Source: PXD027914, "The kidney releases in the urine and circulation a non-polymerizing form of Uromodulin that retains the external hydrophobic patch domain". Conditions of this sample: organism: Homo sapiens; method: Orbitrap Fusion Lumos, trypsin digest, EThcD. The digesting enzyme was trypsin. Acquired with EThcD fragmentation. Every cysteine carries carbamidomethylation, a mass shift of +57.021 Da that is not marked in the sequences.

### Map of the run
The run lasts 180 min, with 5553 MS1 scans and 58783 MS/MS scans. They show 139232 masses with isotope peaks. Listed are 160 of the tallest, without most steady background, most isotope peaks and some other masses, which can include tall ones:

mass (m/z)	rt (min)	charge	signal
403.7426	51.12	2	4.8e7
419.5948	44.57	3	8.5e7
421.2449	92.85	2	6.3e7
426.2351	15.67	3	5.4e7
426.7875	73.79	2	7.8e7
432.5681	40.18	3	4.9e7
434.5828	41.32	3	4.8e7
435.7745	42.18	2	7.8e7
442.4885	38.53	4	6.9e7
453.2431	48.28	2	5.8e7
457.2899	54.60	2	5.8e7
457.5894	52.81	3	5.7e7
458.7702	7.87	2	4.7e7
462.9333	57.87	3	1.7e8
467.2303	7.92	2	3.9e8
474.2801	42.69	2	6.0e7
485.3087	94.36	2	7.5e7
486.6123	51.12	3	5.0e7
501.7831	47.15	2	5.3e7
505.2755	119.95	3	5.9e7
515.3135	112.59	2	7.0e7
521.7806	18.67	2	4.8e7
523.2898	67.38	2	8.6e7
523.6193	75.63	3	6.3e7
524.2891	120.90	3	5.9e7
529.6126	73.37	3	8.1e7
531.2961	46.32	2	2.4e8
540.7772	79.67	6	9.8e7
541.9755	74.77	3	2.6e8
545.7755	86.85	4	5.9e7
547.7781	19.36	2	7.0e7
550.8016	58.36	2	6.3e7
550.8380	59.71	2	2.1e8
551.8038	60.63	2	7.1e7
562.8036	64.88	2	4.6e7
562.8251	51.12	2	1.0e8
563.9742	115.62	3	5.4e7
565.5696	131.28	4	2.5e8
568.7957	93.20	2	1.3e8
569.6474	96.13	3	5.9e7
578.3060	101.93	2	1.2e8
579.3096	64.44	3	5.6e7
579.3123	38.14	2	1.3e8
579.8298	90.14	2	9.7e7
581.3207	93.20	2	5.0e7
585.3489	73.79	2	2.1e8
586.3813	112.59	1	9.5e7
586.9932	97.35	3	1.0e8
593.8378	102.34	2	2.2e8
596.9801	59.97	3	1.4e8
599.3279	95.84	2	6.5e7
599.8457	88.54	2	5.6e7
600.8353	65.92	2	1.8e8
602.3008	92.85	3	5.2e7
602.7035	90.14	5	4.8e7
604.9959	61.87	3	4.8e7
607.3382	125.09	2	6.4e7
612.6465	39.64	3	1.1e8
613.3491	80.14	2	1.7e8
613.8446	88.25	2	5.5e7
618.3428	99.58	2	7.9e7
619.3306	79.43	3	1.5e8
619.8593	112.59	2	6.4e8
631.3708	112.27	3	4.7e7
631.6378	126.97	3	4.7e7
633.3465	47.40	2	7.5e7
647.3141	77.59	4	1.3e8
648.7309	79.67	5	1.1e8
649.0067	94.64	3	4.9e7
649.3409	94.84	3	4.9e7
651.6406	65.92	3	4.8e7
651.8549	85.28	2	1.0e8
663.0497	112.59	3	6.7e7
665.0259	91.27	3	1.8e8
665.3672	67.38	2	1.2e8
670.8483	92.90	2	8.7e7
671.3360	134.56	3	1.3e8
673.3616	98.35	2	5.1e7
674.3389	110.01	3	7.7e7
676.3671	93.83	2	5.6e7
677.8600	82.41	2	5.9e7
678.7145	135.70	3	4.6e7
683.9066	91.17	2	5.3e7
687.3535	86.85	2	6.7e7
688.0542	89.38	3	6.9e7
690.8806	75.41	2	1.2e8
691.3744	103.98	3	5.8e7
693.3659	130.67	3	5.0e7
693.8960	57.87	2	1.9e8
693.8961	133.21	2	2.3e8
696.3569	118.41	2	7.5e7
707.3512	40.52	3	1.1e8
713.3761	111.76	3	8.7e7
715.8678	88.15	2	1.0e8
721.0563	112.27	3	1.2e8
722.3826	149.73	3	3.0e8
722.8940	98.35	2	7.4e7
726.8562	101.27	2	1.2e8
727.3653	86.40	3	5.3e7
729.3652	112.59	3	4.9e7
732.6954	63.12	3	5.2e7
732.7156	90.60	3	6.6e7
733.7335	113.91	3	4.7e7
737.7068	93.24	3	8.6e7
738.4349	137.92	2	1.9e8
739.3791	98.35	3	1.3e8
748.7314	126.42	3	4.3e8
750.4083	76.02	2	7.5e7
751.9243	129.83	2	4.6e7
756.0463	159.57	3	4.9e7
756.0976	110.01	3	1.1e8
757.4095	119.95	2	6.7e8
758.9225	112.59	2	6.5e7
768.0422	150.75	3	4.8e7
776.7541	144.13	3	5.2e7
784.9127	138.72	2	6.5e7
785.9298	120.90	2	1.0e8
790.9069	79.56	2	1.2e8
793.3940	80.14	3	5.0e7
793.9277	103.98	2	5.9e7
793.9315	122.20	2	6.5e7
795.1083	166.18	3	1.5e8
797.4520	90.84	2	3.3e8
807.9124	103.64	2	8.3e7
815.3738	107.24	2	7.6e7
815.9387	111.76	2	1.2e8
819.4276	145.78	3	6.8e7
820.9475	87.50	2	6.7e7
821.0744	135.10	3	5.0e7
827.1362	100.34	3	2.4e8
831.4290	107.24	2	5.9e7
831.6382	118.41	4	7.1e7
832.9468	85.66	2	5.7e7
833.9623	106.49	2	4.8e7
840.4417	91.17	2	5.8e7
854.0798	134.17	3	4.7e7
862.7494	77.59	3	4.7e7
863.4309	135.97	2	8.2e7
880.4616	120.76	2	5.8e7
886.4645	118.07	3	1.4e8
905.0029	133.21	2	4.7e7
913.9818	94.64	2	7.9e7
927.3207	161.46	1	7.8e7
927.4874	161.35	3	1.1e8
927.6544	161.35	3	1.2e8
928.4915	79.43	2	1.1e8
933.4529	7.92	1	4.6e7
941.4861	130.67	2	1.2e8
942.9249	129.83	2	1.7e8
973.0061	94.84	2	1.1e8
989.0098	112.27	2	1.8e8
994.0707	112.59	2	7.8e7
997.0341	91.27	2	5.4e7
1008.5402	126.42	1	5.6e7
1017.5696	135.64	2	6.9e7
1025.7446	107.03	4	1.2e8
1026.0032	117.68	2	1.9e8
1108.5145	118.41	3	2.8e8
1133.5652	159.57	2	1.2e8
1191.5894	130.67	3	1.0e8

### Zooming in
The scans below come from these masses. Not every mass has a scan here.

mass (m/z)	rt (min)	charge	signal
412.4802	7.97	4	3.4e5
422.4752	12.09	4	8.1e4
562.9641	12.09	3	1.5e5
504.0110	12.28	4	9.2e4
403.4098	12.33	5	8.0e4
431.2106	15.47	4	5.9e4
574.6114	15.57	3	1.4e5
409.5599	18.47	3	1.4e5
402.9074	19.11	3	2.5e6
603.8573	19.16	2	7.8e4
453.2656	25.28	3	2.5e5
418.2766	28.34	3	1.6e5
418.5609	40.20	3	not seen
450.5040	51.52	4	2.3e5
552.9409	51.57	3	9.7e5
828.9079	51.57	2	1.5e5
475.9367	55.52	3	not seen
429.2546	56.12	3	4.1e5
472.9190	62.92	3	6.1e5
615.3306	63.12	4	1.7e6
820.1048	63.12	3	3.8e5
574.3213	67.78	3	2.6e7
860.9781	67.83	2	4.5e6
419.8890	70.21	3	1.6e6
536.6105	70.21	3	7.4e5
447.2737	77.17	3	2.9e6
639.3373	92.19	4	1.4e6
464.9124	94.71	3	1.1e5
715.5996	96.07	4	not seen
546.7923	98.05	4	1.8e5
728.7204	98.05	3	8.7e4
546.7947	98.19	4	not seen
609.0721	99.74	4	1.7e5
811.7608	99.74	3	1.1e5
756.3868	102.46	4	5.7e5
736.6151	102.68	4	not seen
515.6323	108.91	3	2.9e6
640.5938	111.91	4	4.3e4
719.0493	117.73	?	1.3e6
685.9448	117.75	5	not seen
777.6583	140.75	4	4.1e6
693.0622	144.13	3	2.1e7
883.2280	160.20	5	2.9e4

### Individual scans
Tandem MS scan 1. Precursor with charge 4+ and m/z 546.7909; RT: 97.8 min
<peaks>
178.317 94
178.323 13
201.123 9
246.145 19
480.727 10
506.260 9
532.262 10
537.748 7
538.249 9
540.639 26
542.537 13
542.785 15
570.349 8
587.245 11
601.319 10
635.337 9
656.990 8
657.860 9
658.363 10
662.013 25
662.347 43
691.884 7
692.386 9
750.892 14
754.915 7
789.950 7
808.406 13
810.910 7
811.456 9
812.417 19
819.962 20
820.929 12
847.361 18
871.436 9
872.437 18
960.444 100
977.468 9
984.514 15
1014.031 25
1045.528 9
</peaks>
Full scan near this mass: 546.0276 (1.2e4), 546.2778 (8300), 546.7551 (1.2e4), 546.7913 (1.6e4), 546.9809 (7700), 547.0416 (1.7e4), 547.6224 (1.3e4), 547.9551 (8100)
Interpreted peaks: 662.013 y17+++ | 570.349 z5 | 871.436 z8 | 984.514 z9 | 635.337 z11++ | 810.910 z14++ | 201.123 b2 | 1045.528 c9 | 601.319 c10++ | 657.860 c11++ | 750.892 c13++ | 808.406 c14++ | 872.437 c15++ | 1014.031 c18++ | 542.537 precursor-NH3++++ | 542.785 precursor-NH3++++ M+1 | 658.363 c11++ M+1 | 662.347 y17+++ M+1
Matches:
#1 SLSLFHVDERLEGDQLVAR | 99%

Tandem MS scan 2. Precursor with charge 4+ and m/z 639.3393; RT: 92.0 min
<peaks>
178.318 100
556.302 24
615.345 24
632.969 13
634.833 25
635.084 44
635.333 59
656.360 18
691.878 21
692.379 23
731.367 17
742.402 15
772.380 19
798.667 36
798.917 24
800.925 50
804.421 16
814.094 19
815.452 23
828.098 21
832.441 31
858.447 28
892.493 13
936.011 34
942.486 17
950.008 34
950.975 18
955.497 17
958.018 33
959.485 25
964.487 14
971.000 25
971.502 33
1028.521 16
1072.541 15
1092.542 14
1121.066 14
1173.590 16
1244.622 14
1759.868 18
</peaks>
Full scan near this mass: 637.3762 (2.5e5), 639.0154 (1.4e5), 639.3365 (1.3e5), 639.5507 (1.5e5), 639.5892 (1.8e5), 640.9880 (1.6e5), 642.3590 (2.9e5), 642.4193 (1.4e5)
Interpreted peaks: 955.497 z9 | 556.302 z10++ | 656.360 z12++ | 691.878 z13++ | 742.402 z14++ | 942.486 z17++ | 971.000 z18++ | 1028.521 z19++ | 1092.542 z20++ | 615.345 c5 | 858.447 c7 | 1072.541 c9 | 1173.590 c10 | 1244.622 c11 | 800.925 c14++ | 1121.066 c20++ | 634.833 precursor-H2O++++ | 635.084 precursor-NH3++++ | 635.333 precursor-NH3++++ M+1 | 692.379 z13++ M+1 | 971.502 z18++ M+1
Matches:
#1 QLLQDGWDVTATVRDPNKADALK | 99%

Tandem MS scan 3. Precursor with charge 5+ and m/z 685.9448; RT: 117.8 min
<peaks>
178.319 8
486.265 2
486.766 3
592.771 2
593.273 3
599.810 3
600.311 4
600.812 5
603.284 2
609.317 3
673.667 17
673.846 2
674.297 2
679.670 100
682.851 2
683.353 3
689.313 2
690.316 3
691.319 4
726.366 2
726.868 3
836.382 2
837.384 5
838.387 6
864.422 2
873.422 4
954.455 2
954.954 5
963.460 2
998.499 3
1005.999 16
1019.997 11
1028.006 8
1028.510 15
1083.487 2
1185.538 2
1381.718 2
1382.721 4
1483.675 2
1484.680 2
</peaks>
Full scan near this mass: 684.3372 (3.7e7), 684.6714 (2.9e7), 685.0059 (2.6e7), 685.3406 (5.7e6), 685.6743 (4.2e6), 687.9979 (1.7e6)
Interpreted peaks: no assignments
Matches: unknown

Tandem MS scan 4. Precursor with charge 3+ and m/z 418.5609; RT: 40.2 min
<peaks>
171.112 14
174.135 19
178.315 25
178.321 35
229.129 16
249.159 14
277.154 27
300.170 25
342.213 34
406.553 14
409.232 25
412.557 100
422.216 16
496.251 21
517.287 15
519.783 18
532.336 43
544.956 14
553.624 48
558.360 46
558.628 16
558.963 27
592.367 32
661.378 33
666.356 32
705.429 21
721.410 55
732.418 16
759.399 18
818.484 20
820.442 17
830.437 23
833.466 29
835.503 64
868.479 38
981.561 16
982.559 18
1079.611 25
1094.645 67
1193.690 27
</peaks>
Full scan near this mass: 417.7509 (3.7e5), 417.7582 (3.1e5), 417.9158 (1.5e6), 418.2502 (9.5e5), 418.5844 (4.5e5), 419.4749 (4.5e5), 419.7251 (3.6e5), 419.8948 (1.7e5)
Interpreted peaks: 422.216 z4 | 174.135 c1 | 732.418 c7 | 833.466 c8 | 412.557 precursor-H2O+++
Matches:
#1 RGVLMGTTSFGK | 90%

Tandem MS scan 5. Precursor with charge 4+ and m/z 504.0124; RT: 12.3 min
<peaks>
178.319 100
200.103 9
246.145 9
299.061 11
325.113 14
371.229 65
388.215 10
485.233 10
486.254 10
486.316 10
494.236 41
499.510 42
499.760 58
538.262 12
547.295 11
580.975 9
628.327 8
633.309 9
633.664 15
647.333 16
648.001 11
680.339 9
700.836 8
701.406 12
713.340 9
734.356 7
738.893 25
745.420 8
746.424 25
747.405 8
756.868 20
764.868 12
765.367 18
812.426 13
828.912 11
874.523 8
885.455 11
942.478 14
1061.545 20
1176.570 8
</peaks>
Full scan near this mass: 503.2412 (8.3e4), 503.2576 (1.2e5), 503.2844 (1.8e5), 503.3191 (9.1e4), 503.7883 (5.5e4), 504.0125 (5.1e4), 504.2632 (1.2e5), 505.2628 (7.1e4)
Interpreted peaks: 547.295 y14+++ | 580.975 y15+++ | 633.664 y17+++ | 486.316 z4 | 701.406 z6 | 738.893 z13++ | 812.426 z14++ | 628.327 z17+++ | 647.333 z18+++ | 538.262 c6 | 680.339 c8 | 1061.545 c11 | 1176.570 c12 | 700.836 c14++ | 764.868 c15++ | 828.912 c16++ | 885.455 c17++ | 942.478 c18++ | 246.145 z2+H | 499.510 precursor-H2O++++ | 499.760 precursor-NH3++++ | 765.367 c15++ M+1
Matches:
#1 GGGTTFAARPQDHSQKLNK | 99%

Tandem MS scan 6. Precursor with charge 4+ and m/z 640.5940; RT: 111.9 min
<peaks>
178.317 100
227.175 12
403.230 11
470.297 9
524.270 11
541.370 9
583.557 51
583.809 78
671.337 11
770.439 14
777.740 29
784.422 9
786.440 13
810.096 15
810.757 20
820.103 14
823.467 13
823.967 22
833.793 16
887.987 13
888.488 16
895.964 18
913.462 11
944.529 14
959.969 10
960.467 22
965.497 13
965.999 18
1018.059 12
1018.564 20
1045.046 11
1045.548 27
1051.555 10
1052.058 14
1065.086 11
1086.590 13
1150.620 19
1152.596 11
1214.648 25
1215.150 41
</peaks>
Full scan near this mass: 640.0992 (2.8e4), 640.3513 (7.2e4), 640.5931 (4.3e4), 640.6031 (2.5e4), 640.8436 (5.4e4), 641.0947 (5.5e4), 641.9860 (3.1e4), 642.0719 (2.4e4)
Interpreted peaks: 895.964 z15++ | 1051.555 z18++ | 770.439 c8 | 786.440 c15++ | 965.497 c18++ | 810.757 c22+++ | 965.999 c18++ M+1 | 1052.058 z18++ M+1
Matches:
#1 LEAAGIPTQFDKLLGDNECLVKK | 90%

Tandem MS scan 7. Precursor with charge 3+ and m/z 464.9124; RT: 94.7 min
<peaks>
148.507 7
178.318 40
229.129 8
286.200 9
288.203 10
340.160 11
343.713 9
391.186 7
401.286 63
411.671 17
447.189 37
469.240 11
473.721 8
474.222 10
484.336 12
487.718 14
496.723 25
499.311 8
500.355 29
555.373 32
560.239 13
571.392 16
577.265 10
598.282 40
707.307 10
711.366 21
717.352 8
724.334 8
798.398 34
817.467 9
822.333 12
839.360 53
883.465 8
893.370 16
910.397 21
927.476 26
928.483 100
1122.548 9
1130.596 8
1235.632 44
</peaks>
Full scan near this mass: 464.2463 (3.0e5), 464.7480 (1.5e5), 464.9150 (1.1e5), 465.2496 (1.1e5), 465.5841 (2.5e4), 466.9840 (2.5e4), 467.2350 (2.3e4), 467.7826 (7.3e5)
Interpreted peaks: 288.203 y2 | 401.286 y3 | 500.355 y4 | 571.392 y5 | 286.200 y5++ | 343.713 y6++ | 484.336 z4 | 555.373 z5 | 817.467 z7 | 560.239 b4 | 707.307 b5 | 822.333 b6 | 411.671 b6++ | 893.370 b7 | 447.189 b7++ | 496.723 b8++ | 391.186 c3 | 577.265 c4 | 724.334 c5 | 839.360 c6 | 910.397 c7 | 1122.548 c9 | 1235.632 c10 | 487.718 b8-H2O++
Matches:
#1 RCGWFDAVILR | 99%

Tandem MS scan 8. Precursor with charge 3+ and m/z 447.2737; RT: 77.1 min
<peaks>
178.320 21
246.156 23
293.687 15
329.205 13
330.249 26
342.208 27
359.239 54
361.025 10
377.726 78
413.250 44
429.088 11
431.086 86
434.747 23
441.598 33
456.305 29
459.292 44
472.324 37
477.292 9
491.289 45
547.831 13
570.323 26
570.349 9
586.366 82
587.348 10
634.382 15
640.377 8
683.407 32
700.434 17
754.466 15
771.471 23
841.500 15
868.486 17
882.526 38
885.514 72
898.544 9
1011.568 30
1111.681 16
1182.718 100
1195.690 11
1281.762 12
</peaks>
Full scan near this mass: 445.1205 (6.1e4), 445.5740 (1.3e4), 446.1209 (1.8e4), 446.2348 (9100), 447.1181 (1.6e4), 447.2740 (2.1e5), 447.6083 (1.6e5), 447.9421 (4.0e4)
Interpreted peaks: 246.156 y2 | 359.239 y3 | 472.324 y4 | 586.366 y5 | 293.687 y5++ | 329.205 y6++ | 898.544 y8 | 456.305 z4 | 570.349 z5 | 754.466 z7 | 882.526 z8 | 1011.568 z9 | 1195.690 z11 | 570.323 b5 | 683.407 b6 | 342.208 b6++ | 377.726 b7++ | 868.486 b8 | 434.747 b8++ | 491.289 b9++ | 547.831 b10++ | 330.249 c3 | 459.292 c4 | 587.348 c5 | 700.434 c6 | 771.471 c7 | 885.514 c8 | 1111.681 c10 | 1182.718 c11 | 640.377 y6-NH3 | 441.598 precursor-NH3+++
Matches:
#1 KALEQIANLIAR | 99%

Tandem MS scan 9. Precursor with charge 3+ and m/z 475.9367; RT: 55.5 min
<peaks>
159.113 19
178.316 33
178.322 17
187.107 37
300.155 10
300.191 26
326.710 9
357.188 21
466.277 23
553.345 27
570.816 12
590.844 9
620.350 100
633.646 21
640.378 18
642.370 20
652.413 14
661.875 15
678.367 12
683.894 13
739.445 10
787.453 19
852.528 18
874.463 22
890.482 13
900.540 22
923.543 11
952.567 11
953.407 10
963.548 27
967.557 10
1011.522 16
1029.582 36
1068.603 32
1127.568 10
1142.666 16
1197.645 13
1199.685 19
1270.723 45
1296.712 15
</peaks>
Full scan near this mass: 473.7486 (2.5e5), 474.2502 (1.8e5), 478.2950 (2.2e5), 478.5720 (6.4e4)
Interpreted peaks: 890.482 y8 | 570.816 y10++ | 620.350 y11++ | 874.463 z8 | 1011.522 z9 | 661.875 z12++ | 187.107 b2 | 553.345 c5 | 640.378 c6 | 739.445 c7 | 852.528 c8 | 967.557 c9 | 1068.603 c10 | 1197.645 c11 | 1296.712 c12 | 159.113 a2 | 300.191 internal SVI
Matches:
#1 SVVIHSVIDTEVK | 99%

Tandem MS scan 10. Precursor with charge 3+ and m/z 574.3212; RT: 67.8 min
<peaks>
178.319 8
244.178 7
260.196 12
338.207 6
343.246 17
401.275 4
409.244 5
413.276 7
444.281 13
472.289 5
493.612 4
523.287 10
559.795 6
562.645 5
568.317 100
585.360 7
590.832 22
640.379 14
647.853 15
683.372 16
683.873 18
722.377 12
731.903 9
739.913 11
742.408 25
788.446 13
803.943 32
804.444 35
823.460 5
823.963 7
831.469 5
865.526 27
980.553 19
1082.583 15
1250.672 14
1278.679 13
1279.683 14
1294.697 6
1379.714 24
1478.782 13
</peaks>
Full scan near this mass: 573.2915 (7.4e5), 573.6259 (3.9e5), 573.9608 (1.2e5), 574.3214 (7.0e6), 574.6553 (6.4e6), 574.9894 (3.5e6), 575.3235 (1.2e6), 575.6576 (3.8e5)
Interpreted peaks: 260.196 y2 | 585.360 y5 | 590.832 y11++ | 1294.697 y12 | 647.853 y12++ | 683.372 y13++ | 739.913 y14++ | 493.612 y14+++ | 244.178 z2 | 343.246 z3 | 472.289 z4 | 640.379 z6 | 865.526 z8 | 980.553 z9 | 1278.679 z12 | 731.903 z14++ | 788.446 z15++ | 444.281 c4 | 742.408 c7 | 1082.583 c10 | 1250.672 c12 | 1379.714 c13 | 1478.782 c14 | 803.943 c15++ | 1279.683 z12+H | 338.207 b3-H2O | 409.244 b4-H2O | 523.287 b5-H2O | 559.795 b11-H2O++ | 722.377 b14-H2O++ | 568.317 precursor-H2O+++ | 683.873 y13++ M+1 | 804.444 c15++ M+1
Matches:
#1 ELIANPSDKPAPEVKI | 99%

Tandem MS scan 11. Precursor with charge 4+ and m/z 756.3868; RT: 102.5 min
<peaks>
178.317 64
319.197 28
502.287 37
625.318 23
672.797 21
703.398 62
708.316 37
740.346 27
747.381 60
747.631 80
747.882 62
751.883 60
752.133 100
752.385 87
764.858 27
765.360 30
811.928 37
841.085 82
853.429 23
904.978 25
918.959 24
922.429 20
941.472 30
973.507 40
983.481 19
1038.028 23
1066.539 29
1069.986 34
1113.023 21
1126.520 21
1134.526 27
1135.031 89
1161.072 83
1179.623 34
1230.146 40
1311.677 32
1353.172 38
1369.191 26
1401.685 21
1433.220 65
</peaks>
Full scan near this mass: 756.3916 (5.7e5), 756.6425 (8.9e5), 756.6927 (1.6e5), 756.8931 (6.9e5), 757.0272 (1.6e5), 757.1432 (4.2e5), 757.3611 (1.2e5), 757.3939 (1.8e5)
Interpreted peaks: 841.085 y22+++ | 941.472 y25+++ | 1401.685 z12 | 918.959 z16++ | 983.481 z17++ | 1161.072 z20++ | 1353.172 z24++ | 502.287 b5 | 319.197 c3 | 703.398 c7 | 811.928 c15++ | 904.978 c17++ | 973.507 c18++ | 1038.028 c19++ | 1066.539 c20++ | 1179.623 c22++ | 1230.146 c23++ | 1311.677 c24++ | 1369.191 c25++ | 1433.220 c26++ | 751.883 precursor-H2O++++ | 752.133 precursor-NH3++++ | 752.385 precursor-NH3++++ M+1
Matches:
#1 VTTTVPSNLQEIANHSVHEGLITYDQR | 99%

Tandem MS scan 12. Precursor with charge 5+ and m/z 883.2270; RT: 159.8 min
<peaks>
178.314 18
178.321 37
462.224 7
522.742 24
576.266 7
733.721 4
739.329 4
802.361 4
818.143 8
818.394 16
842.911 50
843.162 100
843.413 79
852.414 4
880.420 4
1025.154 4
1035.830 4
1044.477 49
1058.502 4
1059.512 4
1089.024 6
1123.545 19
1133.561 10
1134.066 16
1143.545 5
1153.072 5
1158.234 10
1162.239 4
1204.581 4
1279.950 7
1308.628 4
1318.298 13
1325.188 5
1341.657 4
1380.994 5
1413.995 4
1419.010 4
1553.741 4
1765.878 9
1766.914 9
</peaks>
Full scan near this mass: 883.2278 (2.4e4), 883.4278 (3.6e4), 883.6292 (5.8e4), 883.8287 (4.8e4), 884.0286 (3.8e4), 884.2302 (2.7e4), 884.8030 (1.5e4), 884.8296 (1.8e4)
Interpreted peaks: 1044.477 y9 | 522.742 y9++ | 1143.545 y10 | 802.361 z7 | 1341.657 z12 | 1035.830 z29+++ | 1059.512 z30+++ | 1279.950 z35+++ | 1413.995 z39+++ | 1123.545 b31+++ | 462.224 c4 | 576.266 c5 | 739.329 c6 | 852.414 c7 | 1308.628 c11 | 1153.072 c21++ | 1058.502 c29+++ | 1204.581 c33+++ | 1419.010 c39+++
Matches:
#1 RGACNYLCKPADADDVLAALLSEHADLDTLVPENPMSVDR | 90%

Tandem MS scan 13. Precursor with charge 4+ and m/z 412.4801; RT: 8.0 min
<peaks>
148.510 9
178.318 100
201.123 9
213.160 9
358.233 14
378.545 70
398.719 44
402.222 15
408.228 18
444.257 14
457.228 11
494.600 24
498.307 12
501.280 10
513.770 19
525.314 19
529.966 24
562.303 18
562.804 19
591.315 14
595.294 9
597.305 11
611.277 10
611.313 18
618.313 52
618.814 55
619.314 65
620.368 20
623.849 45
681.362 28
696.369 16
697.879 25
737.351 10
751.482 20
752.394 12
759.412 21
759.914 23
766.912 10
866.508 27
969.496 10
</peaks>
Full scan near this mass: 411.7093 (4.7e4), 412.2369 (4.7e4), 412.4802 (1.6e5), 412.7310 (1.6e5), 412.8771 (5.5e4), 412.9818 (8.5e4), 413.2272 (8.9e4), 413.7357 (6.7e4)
Interpreted peaks: 457.228 y7++ | 513.770 y8++ | 402.222 z3 | 562.303 z9++ | 408.228 z10+++ | 697.879 z12++ | 525.314 c5 | 751.482 c7 | 866.508 c8 | 623.849 c11++ | 681.362 c12++ | 759.412 c13++ | 562.804 z9++ M+1 | 759.914 c13++ M+1
Matches:
#1 VHTAVLIDKDHDRK | 99%

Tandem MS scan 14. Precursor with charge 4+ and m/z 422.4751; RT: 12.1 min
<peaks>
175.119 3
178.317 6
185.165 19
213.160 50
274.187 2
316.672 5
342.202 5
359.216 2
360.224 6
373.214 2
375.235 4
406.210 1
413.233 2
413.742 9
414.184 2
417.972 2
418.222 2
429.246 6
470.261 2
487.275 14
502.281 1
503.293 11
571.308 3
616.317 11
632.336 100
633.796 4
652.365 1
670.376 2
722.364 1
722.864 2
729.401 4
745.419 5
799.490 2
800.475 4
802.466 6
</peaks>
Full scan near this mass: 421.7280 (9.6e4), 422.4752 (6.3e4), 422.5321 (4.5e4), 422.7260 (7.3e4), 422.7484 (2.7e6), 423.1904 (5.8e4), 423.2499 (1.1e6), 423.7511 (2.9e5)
Interpreted peaks: 175.119 y1 | 722.364 z13++ | 406.210 b11+++ | 502.281 c9++ | 417.972 precursor-H2O++++ | 418.222 precursor-NH3++++ | 722.864 z13++ M+1
Matches:
#1 RAEGTLKETETQAPR | 45%
Likely interfering peptide: VIEQTVR, charge 2, m/z 422.75; its peaks: 213.160 b2 | 274.187 y2 | 342.202 b3 | 375.235 y3 | 470.261 b4 | 503.293 y4 | 571.308 b5 | 632.336 y5 | 670.376 b6 | 745.419 y6

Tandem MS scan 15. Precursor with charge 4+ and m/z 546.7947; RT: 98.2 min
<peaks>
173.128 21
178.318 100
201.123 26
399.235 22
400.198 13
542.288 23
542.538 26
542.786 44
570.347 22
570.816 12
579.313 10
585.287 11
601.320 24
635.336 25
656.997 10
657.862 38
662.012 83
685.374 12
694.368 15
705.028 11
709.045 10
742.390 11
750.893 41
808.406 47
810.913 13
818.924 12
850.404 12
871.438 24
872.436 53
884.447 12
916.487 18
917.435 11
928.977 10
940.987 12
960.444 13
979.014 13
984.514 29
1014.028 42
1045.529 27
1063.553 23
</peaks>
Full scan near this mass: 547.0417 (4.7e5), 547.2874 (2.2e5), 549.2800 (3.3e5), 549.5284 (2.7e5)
Same precursor as scan 1 and at about the same time. Recurring here: that scan's c15++, c18++, y17+++, z5, z8, z9, z11++ and z14++.
Interpreted peaks: 818.924 y14++ | 662.012 y17+++ | 570.347 z5 | 742.390 z7 | 871.438 z8 | 984.514 z9 | 570.816 z10++ | 635.336 z11++ | 810.913 z14++ | 884.447 z15++ | 940.987 z16++ | 694.368 z18+++ | 201.123 b2 | 916.487 c8 | 1045.529 c9 | 601.320 c10++ | 657.862 c11++ | 750.893 c13++ | 808.406 c14++ | 872.436 c15++ | 928.977 c16++ | 1014.028 c18++ | 173.128 a2 | 542.288 precursor-H2O++++ | 542.538 precursor-NH3++++ | 399.235 internal ERL | 542.786 precursor-NH3++++ M+1
Matches:
#1 SLSLFHVDERLEGDQLVAR | 90%

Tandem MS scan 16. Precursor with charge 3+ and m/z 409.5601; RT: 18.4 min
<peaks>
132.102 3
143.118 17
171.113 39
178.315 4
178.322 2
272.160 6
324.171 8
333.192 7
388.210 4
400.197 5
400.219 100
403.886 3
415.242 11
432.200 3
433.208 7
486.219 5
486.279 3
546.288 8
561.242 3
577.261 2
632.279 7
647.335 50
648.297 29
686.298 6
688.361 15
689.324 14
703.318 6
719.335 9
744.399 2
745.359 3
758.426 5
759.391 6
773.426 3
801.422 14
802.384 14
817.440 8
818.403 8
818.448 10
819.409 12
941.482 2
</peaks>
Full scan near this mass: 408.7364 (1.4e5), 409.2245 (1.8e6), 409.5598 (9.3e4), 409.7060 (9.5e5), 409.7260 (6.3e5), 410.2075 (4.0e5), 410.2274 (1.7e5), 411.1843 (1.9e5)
Interpreted peaks: 941.482 c8 | 759.391 b7-H2O | 403.886 precursor-NH3+++
Matches:
#1 NSPHLEVFRK | 60%

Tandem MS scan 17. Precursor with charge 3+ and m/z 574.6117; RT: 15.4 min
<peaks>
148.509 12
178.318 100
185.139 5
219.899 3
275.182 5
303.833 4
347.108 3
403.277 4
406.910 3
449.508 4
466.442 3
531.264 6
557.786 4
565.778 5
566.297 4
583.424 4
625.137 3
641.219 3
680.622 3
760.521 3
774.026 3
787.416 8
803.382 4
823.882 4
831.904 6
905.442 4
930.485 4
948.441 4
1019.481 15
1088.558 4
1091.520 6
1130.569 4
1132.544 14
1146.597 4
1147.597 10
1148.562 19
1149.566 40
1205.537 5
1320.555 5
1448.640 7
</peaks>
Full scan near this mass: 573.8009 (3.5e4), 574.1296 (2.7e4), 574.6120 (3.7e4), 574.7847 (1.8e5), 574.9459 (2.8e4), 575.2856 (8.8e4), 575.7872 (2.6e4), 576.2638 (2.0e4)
Interpreted peaks: 531.264 z5 | 1205.537 z11 | 1320.555 z12 | 1448.640 z13 | 275.182 c2 | 403.277 c3 | 905.442 c8 | 1091.520 c9
Matches:
#1 TRKDDGSQWTVADSR | 90%

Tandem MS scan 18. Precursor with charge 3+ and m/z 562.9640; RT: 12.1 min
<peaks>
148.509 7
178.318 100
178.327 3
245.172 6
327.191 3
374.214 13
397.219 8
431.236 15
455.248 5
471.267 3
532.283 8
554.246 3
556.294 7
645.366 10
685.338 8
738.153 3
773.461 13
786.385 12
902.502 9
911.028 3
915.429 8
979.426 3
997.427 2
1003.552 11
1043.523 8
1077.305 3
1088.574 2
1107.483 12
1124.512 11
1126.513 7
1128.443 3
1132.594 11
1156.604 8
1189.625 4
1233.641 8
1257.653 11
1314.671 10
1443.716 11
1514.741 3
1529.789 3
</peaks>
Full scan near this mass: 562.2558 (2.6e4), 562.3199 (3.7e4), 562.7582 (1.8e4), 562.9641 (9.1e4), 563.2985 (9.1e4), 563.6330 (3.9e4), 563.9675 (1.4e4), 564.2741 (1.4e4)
Interpreted peaks: 471.267 y4 | 327.191 z3 | 455.248 z4 | 556.294 z5 | 685.338 z6 | 786.385 z7 | 915.429 z8 | 1043.523 z9 | 1156.604 z10 | 1257.653 z11 | 1314.671 z12 | 1443.716 z13 | 1514.741 z14 | 245.172 c2 | 374.214 c3 | 431.236 c4 | 532.283 c5 | 645.366 c6 | 773.461 c7 | 902.502 c8 | 1003.552 c9 | 1132.594 c10 | 1233.641 c11 | 1529.789 c14
Matches:
#1 RAEGTLKETETQAPR | 99%

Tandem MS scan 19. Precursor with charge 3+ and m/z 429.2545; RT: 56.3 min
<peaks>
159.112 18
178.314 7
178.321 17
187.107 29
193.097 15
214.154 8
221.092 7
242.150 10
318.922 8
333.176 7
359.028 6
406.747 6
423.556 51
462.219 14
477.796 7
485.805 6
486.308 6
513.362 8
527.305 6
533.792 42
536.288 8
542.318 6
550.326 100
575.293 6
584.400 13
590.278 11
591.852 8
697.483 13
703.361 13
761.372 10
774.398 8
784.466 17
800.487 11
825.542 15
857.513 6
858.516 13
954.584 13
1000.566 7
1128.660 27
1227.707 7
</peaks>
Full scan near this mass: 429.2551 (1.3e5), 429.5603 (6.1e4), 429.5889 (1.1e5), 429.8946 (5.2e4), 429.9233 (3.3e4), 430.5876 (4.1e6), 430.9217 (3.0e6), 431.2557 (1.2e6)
Interpreted peaks: 485.805 y8++ | 550.326 y9++ | 513.362 z4 | 584.400 z5 | 697.483 z6 | 825.542 z7 | 954.584 z8 | 477.796 z8++ | 542.318 z9++ | 591.852 z10++ | 187.107 b2 | 333.176 c3 | 462.219 c4 | 590.278 c5 | 703.361 c6 | 774.398 c7 | 1000.566 c9 | 1128.660 c10 | 159.112 a2 | 214.154 internal QL-CO | 242.150 internal QL | 486.308 y8++ M+1
Matches:
#1 SVEEQLALIKR | 99%

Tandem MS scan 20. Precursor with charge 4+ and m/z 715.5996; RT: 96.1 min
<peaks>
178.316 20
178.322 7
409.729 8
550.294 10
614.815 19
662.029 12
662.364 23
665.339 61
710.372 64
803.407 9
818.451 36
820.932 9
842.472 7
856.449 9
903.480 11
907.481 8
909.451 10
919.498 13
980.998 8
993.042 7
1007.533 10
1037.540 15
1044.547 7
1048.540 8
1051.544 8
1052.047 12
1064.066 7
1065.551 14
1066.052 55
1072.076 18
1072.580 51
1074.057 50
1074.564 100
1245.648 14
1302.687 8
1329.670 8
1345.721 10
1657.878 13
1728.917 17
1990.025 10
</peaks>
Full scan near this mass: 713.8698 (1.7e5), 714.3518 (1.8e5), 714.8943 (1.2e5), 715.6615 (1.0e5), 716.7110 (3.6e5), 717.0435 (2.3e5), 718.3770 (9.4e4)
Interpreted peaks: no assignments
Matches: unassigned

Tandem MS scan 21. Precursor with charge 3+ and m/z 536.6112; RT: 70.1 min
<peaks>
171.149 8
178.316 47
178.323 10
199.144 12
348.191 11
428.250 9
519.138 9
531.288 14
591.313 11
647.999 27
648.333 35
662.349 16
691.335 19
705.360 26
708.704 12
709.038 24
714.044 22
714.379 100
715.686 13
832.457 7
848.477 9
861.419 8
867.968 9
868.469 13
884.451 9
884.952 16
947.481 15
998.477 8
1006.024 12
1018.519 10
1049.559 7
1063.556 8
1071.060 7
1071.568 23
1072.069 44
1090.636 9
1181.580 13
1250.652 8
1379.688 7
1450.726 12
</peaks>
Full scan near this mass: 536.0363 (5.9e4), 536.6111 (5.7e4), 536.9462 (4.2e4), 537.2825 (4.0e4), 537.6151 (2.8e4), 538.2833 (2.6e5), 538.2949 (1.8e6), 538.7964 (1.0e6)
Interpreted peaks: 1018.519 z9 | 1181.580 z10 | 691.335 z12++ | 428.250 c4 | 591.313 c5 | 662.349 c6 | 832.457 c8 | 947.481 c9 | 1250.652 c11 | 1379.688 c12 | 1450.726 c13
Matches:
#1 IPAEYAGLDRFEAR | 50%
#2 LPAEYAGLDRFEAR | 50%
These differ only by I and L, which have the same mass.

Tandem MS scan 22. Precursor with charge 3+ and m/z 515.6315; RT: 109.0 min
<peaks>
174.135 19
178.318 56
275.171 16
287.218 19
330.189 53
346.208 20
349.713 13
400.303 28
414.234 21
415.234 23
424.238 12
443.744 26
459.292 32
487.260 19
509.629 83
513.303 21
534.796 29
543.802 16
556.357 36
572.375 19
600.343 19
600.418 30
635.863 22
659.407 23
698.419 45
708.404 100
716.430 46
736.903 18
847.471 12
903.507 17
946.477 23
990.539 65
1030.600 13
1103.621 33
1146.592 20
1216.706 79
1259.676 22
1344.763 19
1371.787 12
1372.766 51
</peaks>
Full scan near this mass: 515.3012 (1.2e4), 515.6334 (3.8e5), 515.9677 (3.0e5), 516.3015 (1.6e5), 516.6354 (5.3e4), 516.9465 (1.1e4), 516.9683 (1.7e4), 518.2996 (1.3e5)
Interpreted peaks: 275.171 y3 | 346.208 y4 | 459.292 y5 | 572.375 y6 | 659.407 y7 | 716.430 y8 | 847.471 y9 | 424.238 y9++ | 330.189 z4 | 556.357 z6 | 946.477 z10 | 1146.592 z12 | 1259.676 z13 | 1372.766 z14 | 698.419 b6 | 349.713 b6++ | 415.234 b7++ | 443.744 b8++ | 487.260 b9++ | 543.802 b10++ | 600.343 b11++ | 635.863 b12++ | 174.135 c1 | 287.218 c2 | 400.303 c3 | 600.418 c5 | 903.507 c8 | 990.539 c9 | 1103.621 c10 | 1216.706 c11 | 1344.763 c13 | 708.404 c14++ | 534.796 b10-H2O++ | 509.629 precursor-H2O+++
Matches:
#1 RLLSLDMGSLIAGAK | 99%

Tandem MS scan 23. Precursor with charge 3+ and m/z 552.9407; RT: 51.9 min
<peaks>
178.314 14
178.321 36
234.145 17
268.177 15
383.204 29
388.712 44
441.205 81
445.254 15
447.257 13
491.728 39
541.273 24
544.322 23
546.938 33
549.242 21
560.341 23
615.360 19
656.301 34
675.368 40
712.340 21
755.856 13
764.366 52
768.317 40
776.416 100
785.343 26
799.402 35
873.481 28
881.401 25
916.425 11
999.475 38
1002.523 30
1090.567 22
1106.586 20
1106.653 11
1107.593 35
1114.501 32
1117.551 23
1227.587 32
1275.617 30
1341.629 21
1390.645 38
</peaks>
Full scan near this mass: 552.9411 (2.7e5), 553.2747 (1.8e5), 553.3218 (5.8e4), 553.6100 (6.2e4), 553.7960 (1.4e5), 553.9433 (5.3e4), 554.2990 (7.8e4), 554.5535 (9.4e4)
Interpreted peaks: 234.145 y2 | 447.257 y4 | 560.341 y5 | 675.368 y6 | 776.416 y7 | 388.712 y7++ | 445.254 y8++ | 544.322 z5 | 873.481 z8 | 1002.523 z9 | 1117.551 z10 | 1275.617 z12 | 1390.645 z13 | 768.317 b7 | 881.401 b8 | 441.205 b8++ | 491.728 b9++ | 549.242 b10++ | 712.340 b13++ | 755.856 b14++ | 268.177 c2 | 383.204 c3 | 541.273 c5 | 656.301 c6 | 785.343 c7 | 999.475 c9 | 1114.501 c10 | 1227.587 c11 | 1341.629 c12 | 764.366 c14++ | 546.938 precursor-H2O+++
Matches:
#1 IHDASDEITDINVSK | 99%

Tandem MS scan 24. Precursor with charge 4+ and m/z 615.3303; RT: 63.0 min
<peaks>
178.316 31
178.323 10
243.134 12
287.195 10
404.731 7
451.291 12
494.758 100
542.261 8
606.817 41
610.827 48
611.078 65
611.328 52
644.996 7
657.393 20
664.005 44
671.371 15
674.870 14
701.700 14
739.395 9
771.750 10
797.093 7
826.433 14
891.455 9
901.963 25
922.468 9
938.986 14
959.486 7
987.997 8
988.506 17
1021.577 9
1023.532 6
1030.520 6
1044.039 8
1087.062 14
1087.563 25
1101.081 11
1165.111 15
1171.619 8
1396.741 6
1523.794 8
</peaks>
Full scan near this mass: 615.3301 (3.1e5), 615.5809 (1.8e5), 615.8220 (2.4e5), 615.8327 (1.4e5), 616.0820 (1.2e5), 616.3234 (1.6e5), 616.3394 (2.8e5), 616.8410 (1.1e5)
Interpreted peaks: 644.996 y17+++ | 664.005 y18+++ | 701.700 y19+++ | 739.395 y20+++ | 287.195 z2 | 404.731 z7++ | 901.963 z15++ | 1044.039 z19++ | 771.750 z21+++ | 243.134 b2 | 657.393 c7 | 1021.577 c10 | 1523.794 c14 | 826.433 c15++ | 938.986 c17++ | 1087.062 c20++ | 451.291 b4-H2O | 610.827 precursor-H2O++++ | 611.078 precursor-NH3++++ | 611.328 precursor-NH3++++ M+1 | 1087.563 c20++ M+1
Matches:
#1 ELLLGGGNIHCLTQQQPAPQRK | 99%

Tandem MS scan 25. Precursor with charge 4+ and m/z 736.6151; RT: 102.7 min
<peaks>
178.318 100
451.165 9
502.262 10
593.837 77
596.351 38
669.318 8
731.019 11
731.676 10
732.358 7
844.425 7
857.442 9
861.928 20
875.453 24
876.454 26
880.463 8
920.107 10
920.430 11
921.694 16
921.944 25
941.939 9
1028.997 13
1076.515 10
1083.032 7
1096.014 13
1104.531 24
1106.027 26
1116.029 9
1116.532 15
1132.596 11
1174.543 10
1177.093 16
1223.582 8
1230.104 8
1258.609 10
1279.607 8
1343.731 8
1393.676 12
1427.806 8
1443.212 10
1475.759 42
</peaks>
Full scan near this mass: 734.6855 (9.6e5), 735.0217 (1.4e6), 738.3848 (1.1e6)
Interpreted peaks: 1230.104 y21++ | 669.318 z11++ | 1028.997 z18++ | 502.262 c5 | 1258.609 c12 | 861.928 c16++ | 941.939 c17++ | 1116.029 c20++ | 1393.676 c25++ | 1223.582 b12-H2O | 732.358 precursor-NH3++++ | 1116.532 c20++ M+1
Matches:
#1 LGAQDCLLEPGSLVHDCYGKDVIVER | 90%

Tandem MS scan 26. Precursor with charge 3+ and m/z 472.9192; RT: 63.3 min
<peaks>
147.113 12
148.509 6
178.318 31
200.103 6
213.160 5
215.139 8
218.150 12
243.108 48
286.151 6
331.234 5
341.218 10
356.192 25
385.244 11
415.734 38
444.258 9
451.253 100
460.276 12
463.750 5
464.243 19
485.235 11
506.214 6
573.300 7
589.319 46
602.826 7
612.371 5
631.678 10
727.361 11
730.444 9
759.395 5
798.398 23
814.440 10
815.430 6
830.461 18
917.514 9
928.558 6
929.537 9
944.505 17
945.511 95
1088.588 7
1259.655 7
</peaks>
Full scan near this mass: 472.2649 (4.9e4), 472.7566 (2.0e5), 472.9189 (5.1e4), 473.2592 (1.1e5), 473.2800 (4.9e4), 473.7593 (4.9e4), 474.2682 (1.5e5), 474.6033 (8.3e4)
Interpreted peaks: 506.214 y4 | 612.371 b6 | 928.558 c8 | 1088.588 c9 | 1259.655 c11
Matches:
#1 IKADALLWCNGR | 90%

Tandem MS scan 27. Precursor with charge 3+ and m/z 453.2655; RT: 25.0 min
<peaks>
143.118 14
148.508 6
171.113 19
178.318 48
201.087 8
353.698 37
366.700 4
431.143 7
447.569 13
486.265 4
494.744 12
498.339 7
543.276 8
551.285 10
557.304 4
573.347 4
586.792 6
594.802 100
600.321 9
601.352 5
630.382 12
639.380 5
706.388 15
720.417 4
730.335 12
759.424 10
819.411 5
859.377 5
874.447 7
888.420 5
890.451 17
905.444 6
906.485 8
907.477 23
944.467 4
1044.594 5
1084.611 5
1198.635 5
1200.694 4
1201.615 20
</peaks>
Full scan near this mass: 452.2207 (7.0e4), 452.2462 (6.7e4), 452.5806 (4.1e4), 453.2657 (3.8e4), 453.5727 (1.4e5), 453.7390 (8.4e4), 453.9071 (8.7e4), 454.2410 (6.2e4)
Interpreted peaks: 639.380 z5 | 1084.611 z10 | 573.347 c6 | 720.417 c7 | 1044.594 c10 | 1200.694 c11
Matches:
#1 RTALGGFVPQRR | 90%

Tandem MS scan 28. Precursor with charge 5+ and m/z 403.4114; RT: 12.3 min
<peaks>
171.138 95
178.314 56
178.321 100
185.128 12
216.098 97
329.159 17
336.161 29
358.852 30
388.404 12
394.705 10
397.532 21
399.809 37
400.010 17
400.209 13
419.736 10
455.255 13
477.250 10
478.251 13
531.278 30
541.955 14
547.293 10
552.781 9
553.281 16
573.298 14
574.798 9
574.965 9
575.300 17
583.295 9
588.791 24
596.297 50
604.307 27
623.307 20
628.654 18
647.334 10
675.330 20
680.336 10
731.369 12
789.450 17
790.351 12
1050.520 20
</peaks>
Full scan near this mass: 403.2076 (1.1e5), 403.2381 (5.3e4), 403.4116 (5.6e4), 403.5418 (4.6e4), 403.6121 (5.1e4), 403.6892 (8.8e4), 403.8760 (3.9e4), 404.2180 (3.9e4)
The same neutral mass as scan 5, in a different charge state and at about the same time. Shared peaks include that scan's c8, y14+++ and z18+++.
Interpreted peaks: 547.293 y14+++ | 419.736 z7++ | 477.250 z8++ | 541.955 z14+++ | 647.334 z18+++ | 680.336 c8 | 531.278 c11++ | 588.791 c12++ | 628.654 c18+++ | 399.809 precursor-H2O^5 | 400.010 precursor-NH3^5 | 400.209 precursor-NH3^5 M+1
Matches:
#1 GGGTTFAARPQDHSQKLNK | 90%

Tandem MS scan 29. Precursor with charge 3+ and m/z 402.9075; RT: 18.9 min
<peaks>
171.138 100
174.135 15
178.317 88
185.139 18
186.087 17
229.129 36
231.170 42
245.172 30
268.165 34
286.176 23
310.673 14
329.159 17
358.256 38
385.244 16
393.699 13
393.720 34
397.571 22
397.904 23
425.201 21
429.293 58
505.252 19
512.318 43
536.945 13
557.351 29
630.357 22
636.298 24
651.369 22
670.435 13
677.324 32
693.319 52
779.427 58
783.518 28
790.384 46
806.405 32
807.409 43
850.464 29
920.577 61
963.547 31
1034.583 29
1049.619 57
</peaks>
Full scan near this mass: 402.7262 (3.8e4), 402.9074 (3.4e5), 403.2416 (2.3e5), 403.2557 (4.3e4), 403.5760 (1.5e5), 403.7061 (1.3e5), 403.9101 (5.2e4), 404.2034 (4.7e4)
Interpreted peaks: 425.201 z3 | 651.369 z5 | 779.427 z6 | 850.464 z7 | 963.547 z8 | 1034.583 z9 | 174.135 c1 | 245.172 c2 | 358.256 c3 | 429.293 c4 | 557.351 c5 | 670.435 c6 | 783.518 c7 | 920.577 c8 | 1049.619 c9
Matches:
#1 RALAQIIHER | 99%

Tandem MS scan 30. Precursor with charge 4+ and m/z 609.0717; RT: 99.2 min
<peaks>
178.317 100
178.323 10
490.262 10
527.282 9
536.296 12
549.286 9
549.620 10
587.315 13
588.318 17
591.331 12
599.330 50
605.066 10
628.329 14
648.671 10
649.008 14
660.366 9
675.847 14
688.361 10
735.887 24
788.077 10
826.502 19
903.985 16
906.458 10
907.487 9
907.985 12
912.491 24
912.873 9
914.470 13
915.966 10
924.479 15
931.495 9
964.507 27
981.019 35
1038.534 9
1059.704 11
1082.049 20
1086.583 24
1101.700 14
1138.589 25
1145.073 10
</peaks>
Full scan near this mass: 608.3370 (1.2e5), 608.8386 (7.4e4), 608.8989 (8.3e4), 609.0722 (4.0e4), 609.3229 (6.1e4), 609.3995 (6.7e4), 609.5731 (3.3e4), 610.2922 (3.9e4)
Interpreted peaks: 490.262 y4 | 660.366 y6 | 907.487 y16++ | 735.887 z13++ | 1145.073 z20++ | 549.286 b14+++ | 915.966 b16++ | 648.671 b17+++ | 964.507 c8 | 675.847 c11++ | 924.479 c16++ | 981.019 c17++ | 1038.534 c18++ | 1082.049 c19++ | 1138.589 c20++ | 549.620 b14+++ M+1 | 649.008 b17+++ M+1 | 907.985 y16++ M+1
Matches:
#1 KQYAEVVEEEKQLAQGLDSLR | 99%

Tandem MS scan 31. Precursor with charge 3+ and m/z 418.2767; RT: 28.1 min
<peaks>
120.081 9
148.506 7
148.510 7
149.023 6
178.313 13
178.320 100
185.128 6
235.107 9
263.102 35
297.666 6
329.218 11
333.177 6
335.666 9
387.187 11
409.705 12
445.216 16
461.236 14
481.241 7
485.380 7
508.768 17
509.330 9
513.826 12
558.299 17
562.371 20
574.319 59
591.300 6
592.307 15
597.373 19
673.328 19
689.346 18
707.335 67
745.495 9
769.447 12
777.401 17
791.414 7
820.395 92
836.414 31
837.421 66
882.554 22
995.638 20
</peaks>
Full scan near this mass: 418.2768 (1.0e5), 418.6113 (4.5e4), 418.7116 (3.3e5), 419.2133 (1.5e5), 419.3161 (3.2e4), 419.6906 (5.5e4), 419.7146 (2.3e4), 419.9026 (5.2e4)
Interpreted peaks: 513.826 y8++ | 509.330 z4 | 769.447 z6 | 485.380 c4 | 745.495 c6 | 882.554 c7 | 995.638 c8 | 562.371 c9++
Matches:
#1 LILKYPHLKK | 90%

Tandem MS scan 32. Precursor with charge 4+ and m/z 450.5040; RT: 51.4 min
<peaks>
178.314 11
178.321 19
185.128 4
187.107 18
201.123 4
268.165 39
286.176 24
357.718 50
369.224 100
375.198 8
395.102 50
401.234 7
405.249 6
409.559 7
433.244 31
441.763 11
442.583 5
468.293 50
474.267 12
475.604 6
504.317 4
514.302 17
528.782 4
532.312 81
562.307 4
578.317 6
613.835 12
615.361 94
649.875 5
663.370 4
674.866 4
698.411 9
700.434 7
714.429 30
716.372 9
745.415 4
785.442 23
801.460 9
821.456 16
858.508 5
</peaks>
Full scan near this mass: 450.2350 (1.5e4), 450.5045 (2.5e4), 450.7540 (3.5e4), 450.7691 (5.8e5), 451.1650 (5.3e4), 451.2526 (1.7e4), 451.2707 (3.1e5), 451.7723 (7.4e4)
Interpreted peaks: 375.198 y3 | 474.267 y4 | 745.415 z15++ | 528.782 b11++ | 578.317 b12++ | 613.835 b13++ | 409.559 b13+++ | 663.370 b14++ | 442.583 b14+++ | 475.604 b15+++ | 821.456 c17++ | 532.312 y11-H2O++ | 268.165 internal LPG
Matches:
#1 GVHSVHTLPGAVAVVAER | 90%

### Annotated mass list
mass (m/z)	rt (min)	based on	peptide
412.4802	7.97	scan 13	VHTAVLIDKDHDRK
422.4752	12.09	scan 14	RAEGTLKETETQAPR (only a guess)
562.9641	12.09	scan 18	RAEGTLKETETQAPR
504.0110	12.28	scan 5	GGGTTFAARPQDHSQKLNK
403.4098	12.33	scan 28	GGGTTFAARPQDHSQKLNK
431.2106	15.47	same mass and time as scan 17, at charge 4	TRKDDGSQWTVADSR
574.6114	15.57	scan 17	TRKDDGSQWTVADSR
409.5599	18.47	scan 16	NSPHLEVFRK (uncertain)
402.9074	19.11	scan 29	RALAQIIHER
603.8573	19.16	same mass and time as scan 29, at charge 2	RALAQIIHER
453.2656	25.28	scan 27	RTALGGFVPQRR
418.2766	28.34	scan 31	LILKYPHLKK
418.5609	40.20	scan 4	RGVLMGTTSFGK
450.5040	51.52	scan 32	GVHSVHTLPGAVAVVAER
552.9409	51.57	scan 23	IHDASDEITDINVSK
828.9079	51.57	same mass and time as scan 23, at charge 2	IHDASDEITDINVSK
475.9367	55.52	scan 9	SVVIHSVIDTEVK
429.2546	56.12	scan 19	SVEEQLALIKR
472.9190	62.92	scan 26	IKADALLWCNGR
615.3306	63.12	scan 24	ELLLGGGNIHCLTQQQPAPQRK
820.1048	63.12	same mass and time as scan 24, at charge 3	ELLLGGGNIHCLTQQQPAPQRK
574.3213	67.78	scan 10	ELIANPSDKPAPEVKI
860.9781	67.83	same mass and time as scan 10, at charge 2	ELIANPSDKPAPEVKI
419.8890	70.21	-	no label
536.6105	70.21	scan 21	IPAEYAGLDRFEAR (I or L uncertain)
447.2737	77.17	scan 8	KALEQIANLIAR
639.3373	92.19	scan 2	QLLQDGWDVTATVRDPNKADALK
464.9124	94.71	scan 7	RCGWFDAVILR
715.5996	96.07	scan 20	no label
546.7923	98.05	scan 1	SLSLFHVDERLEGDQLVAR
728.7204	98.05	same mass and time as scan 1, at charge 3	SLSLFHVDERLEGDQLVAR
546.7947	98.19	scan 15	SLSLFHVDERLEGDQLVAR
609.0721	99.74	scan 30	KQYAEVVEEEKQLAQGLDSLR
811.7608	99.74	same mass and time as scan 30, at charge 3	KQYAEVVEEEKQLAQGLDSLR
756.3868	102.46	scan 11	VTTTVPSNLQEIANHSVHEGLITYDQR
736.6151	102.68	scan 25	LGAQDCLLEPGSLVHDCYGKDVIVER
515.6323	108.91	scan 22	RLLSLDMGSLIAGAK
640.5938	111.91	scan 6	LEAAGIPTQFDKLLGDNECLVKK
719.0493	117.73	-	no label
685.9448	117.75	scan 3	no label
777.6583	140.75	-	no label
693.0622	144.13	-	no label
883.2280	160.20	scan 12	RGACNYLCKPADADDVLAALLSEHADLDTLVPENPMSVDR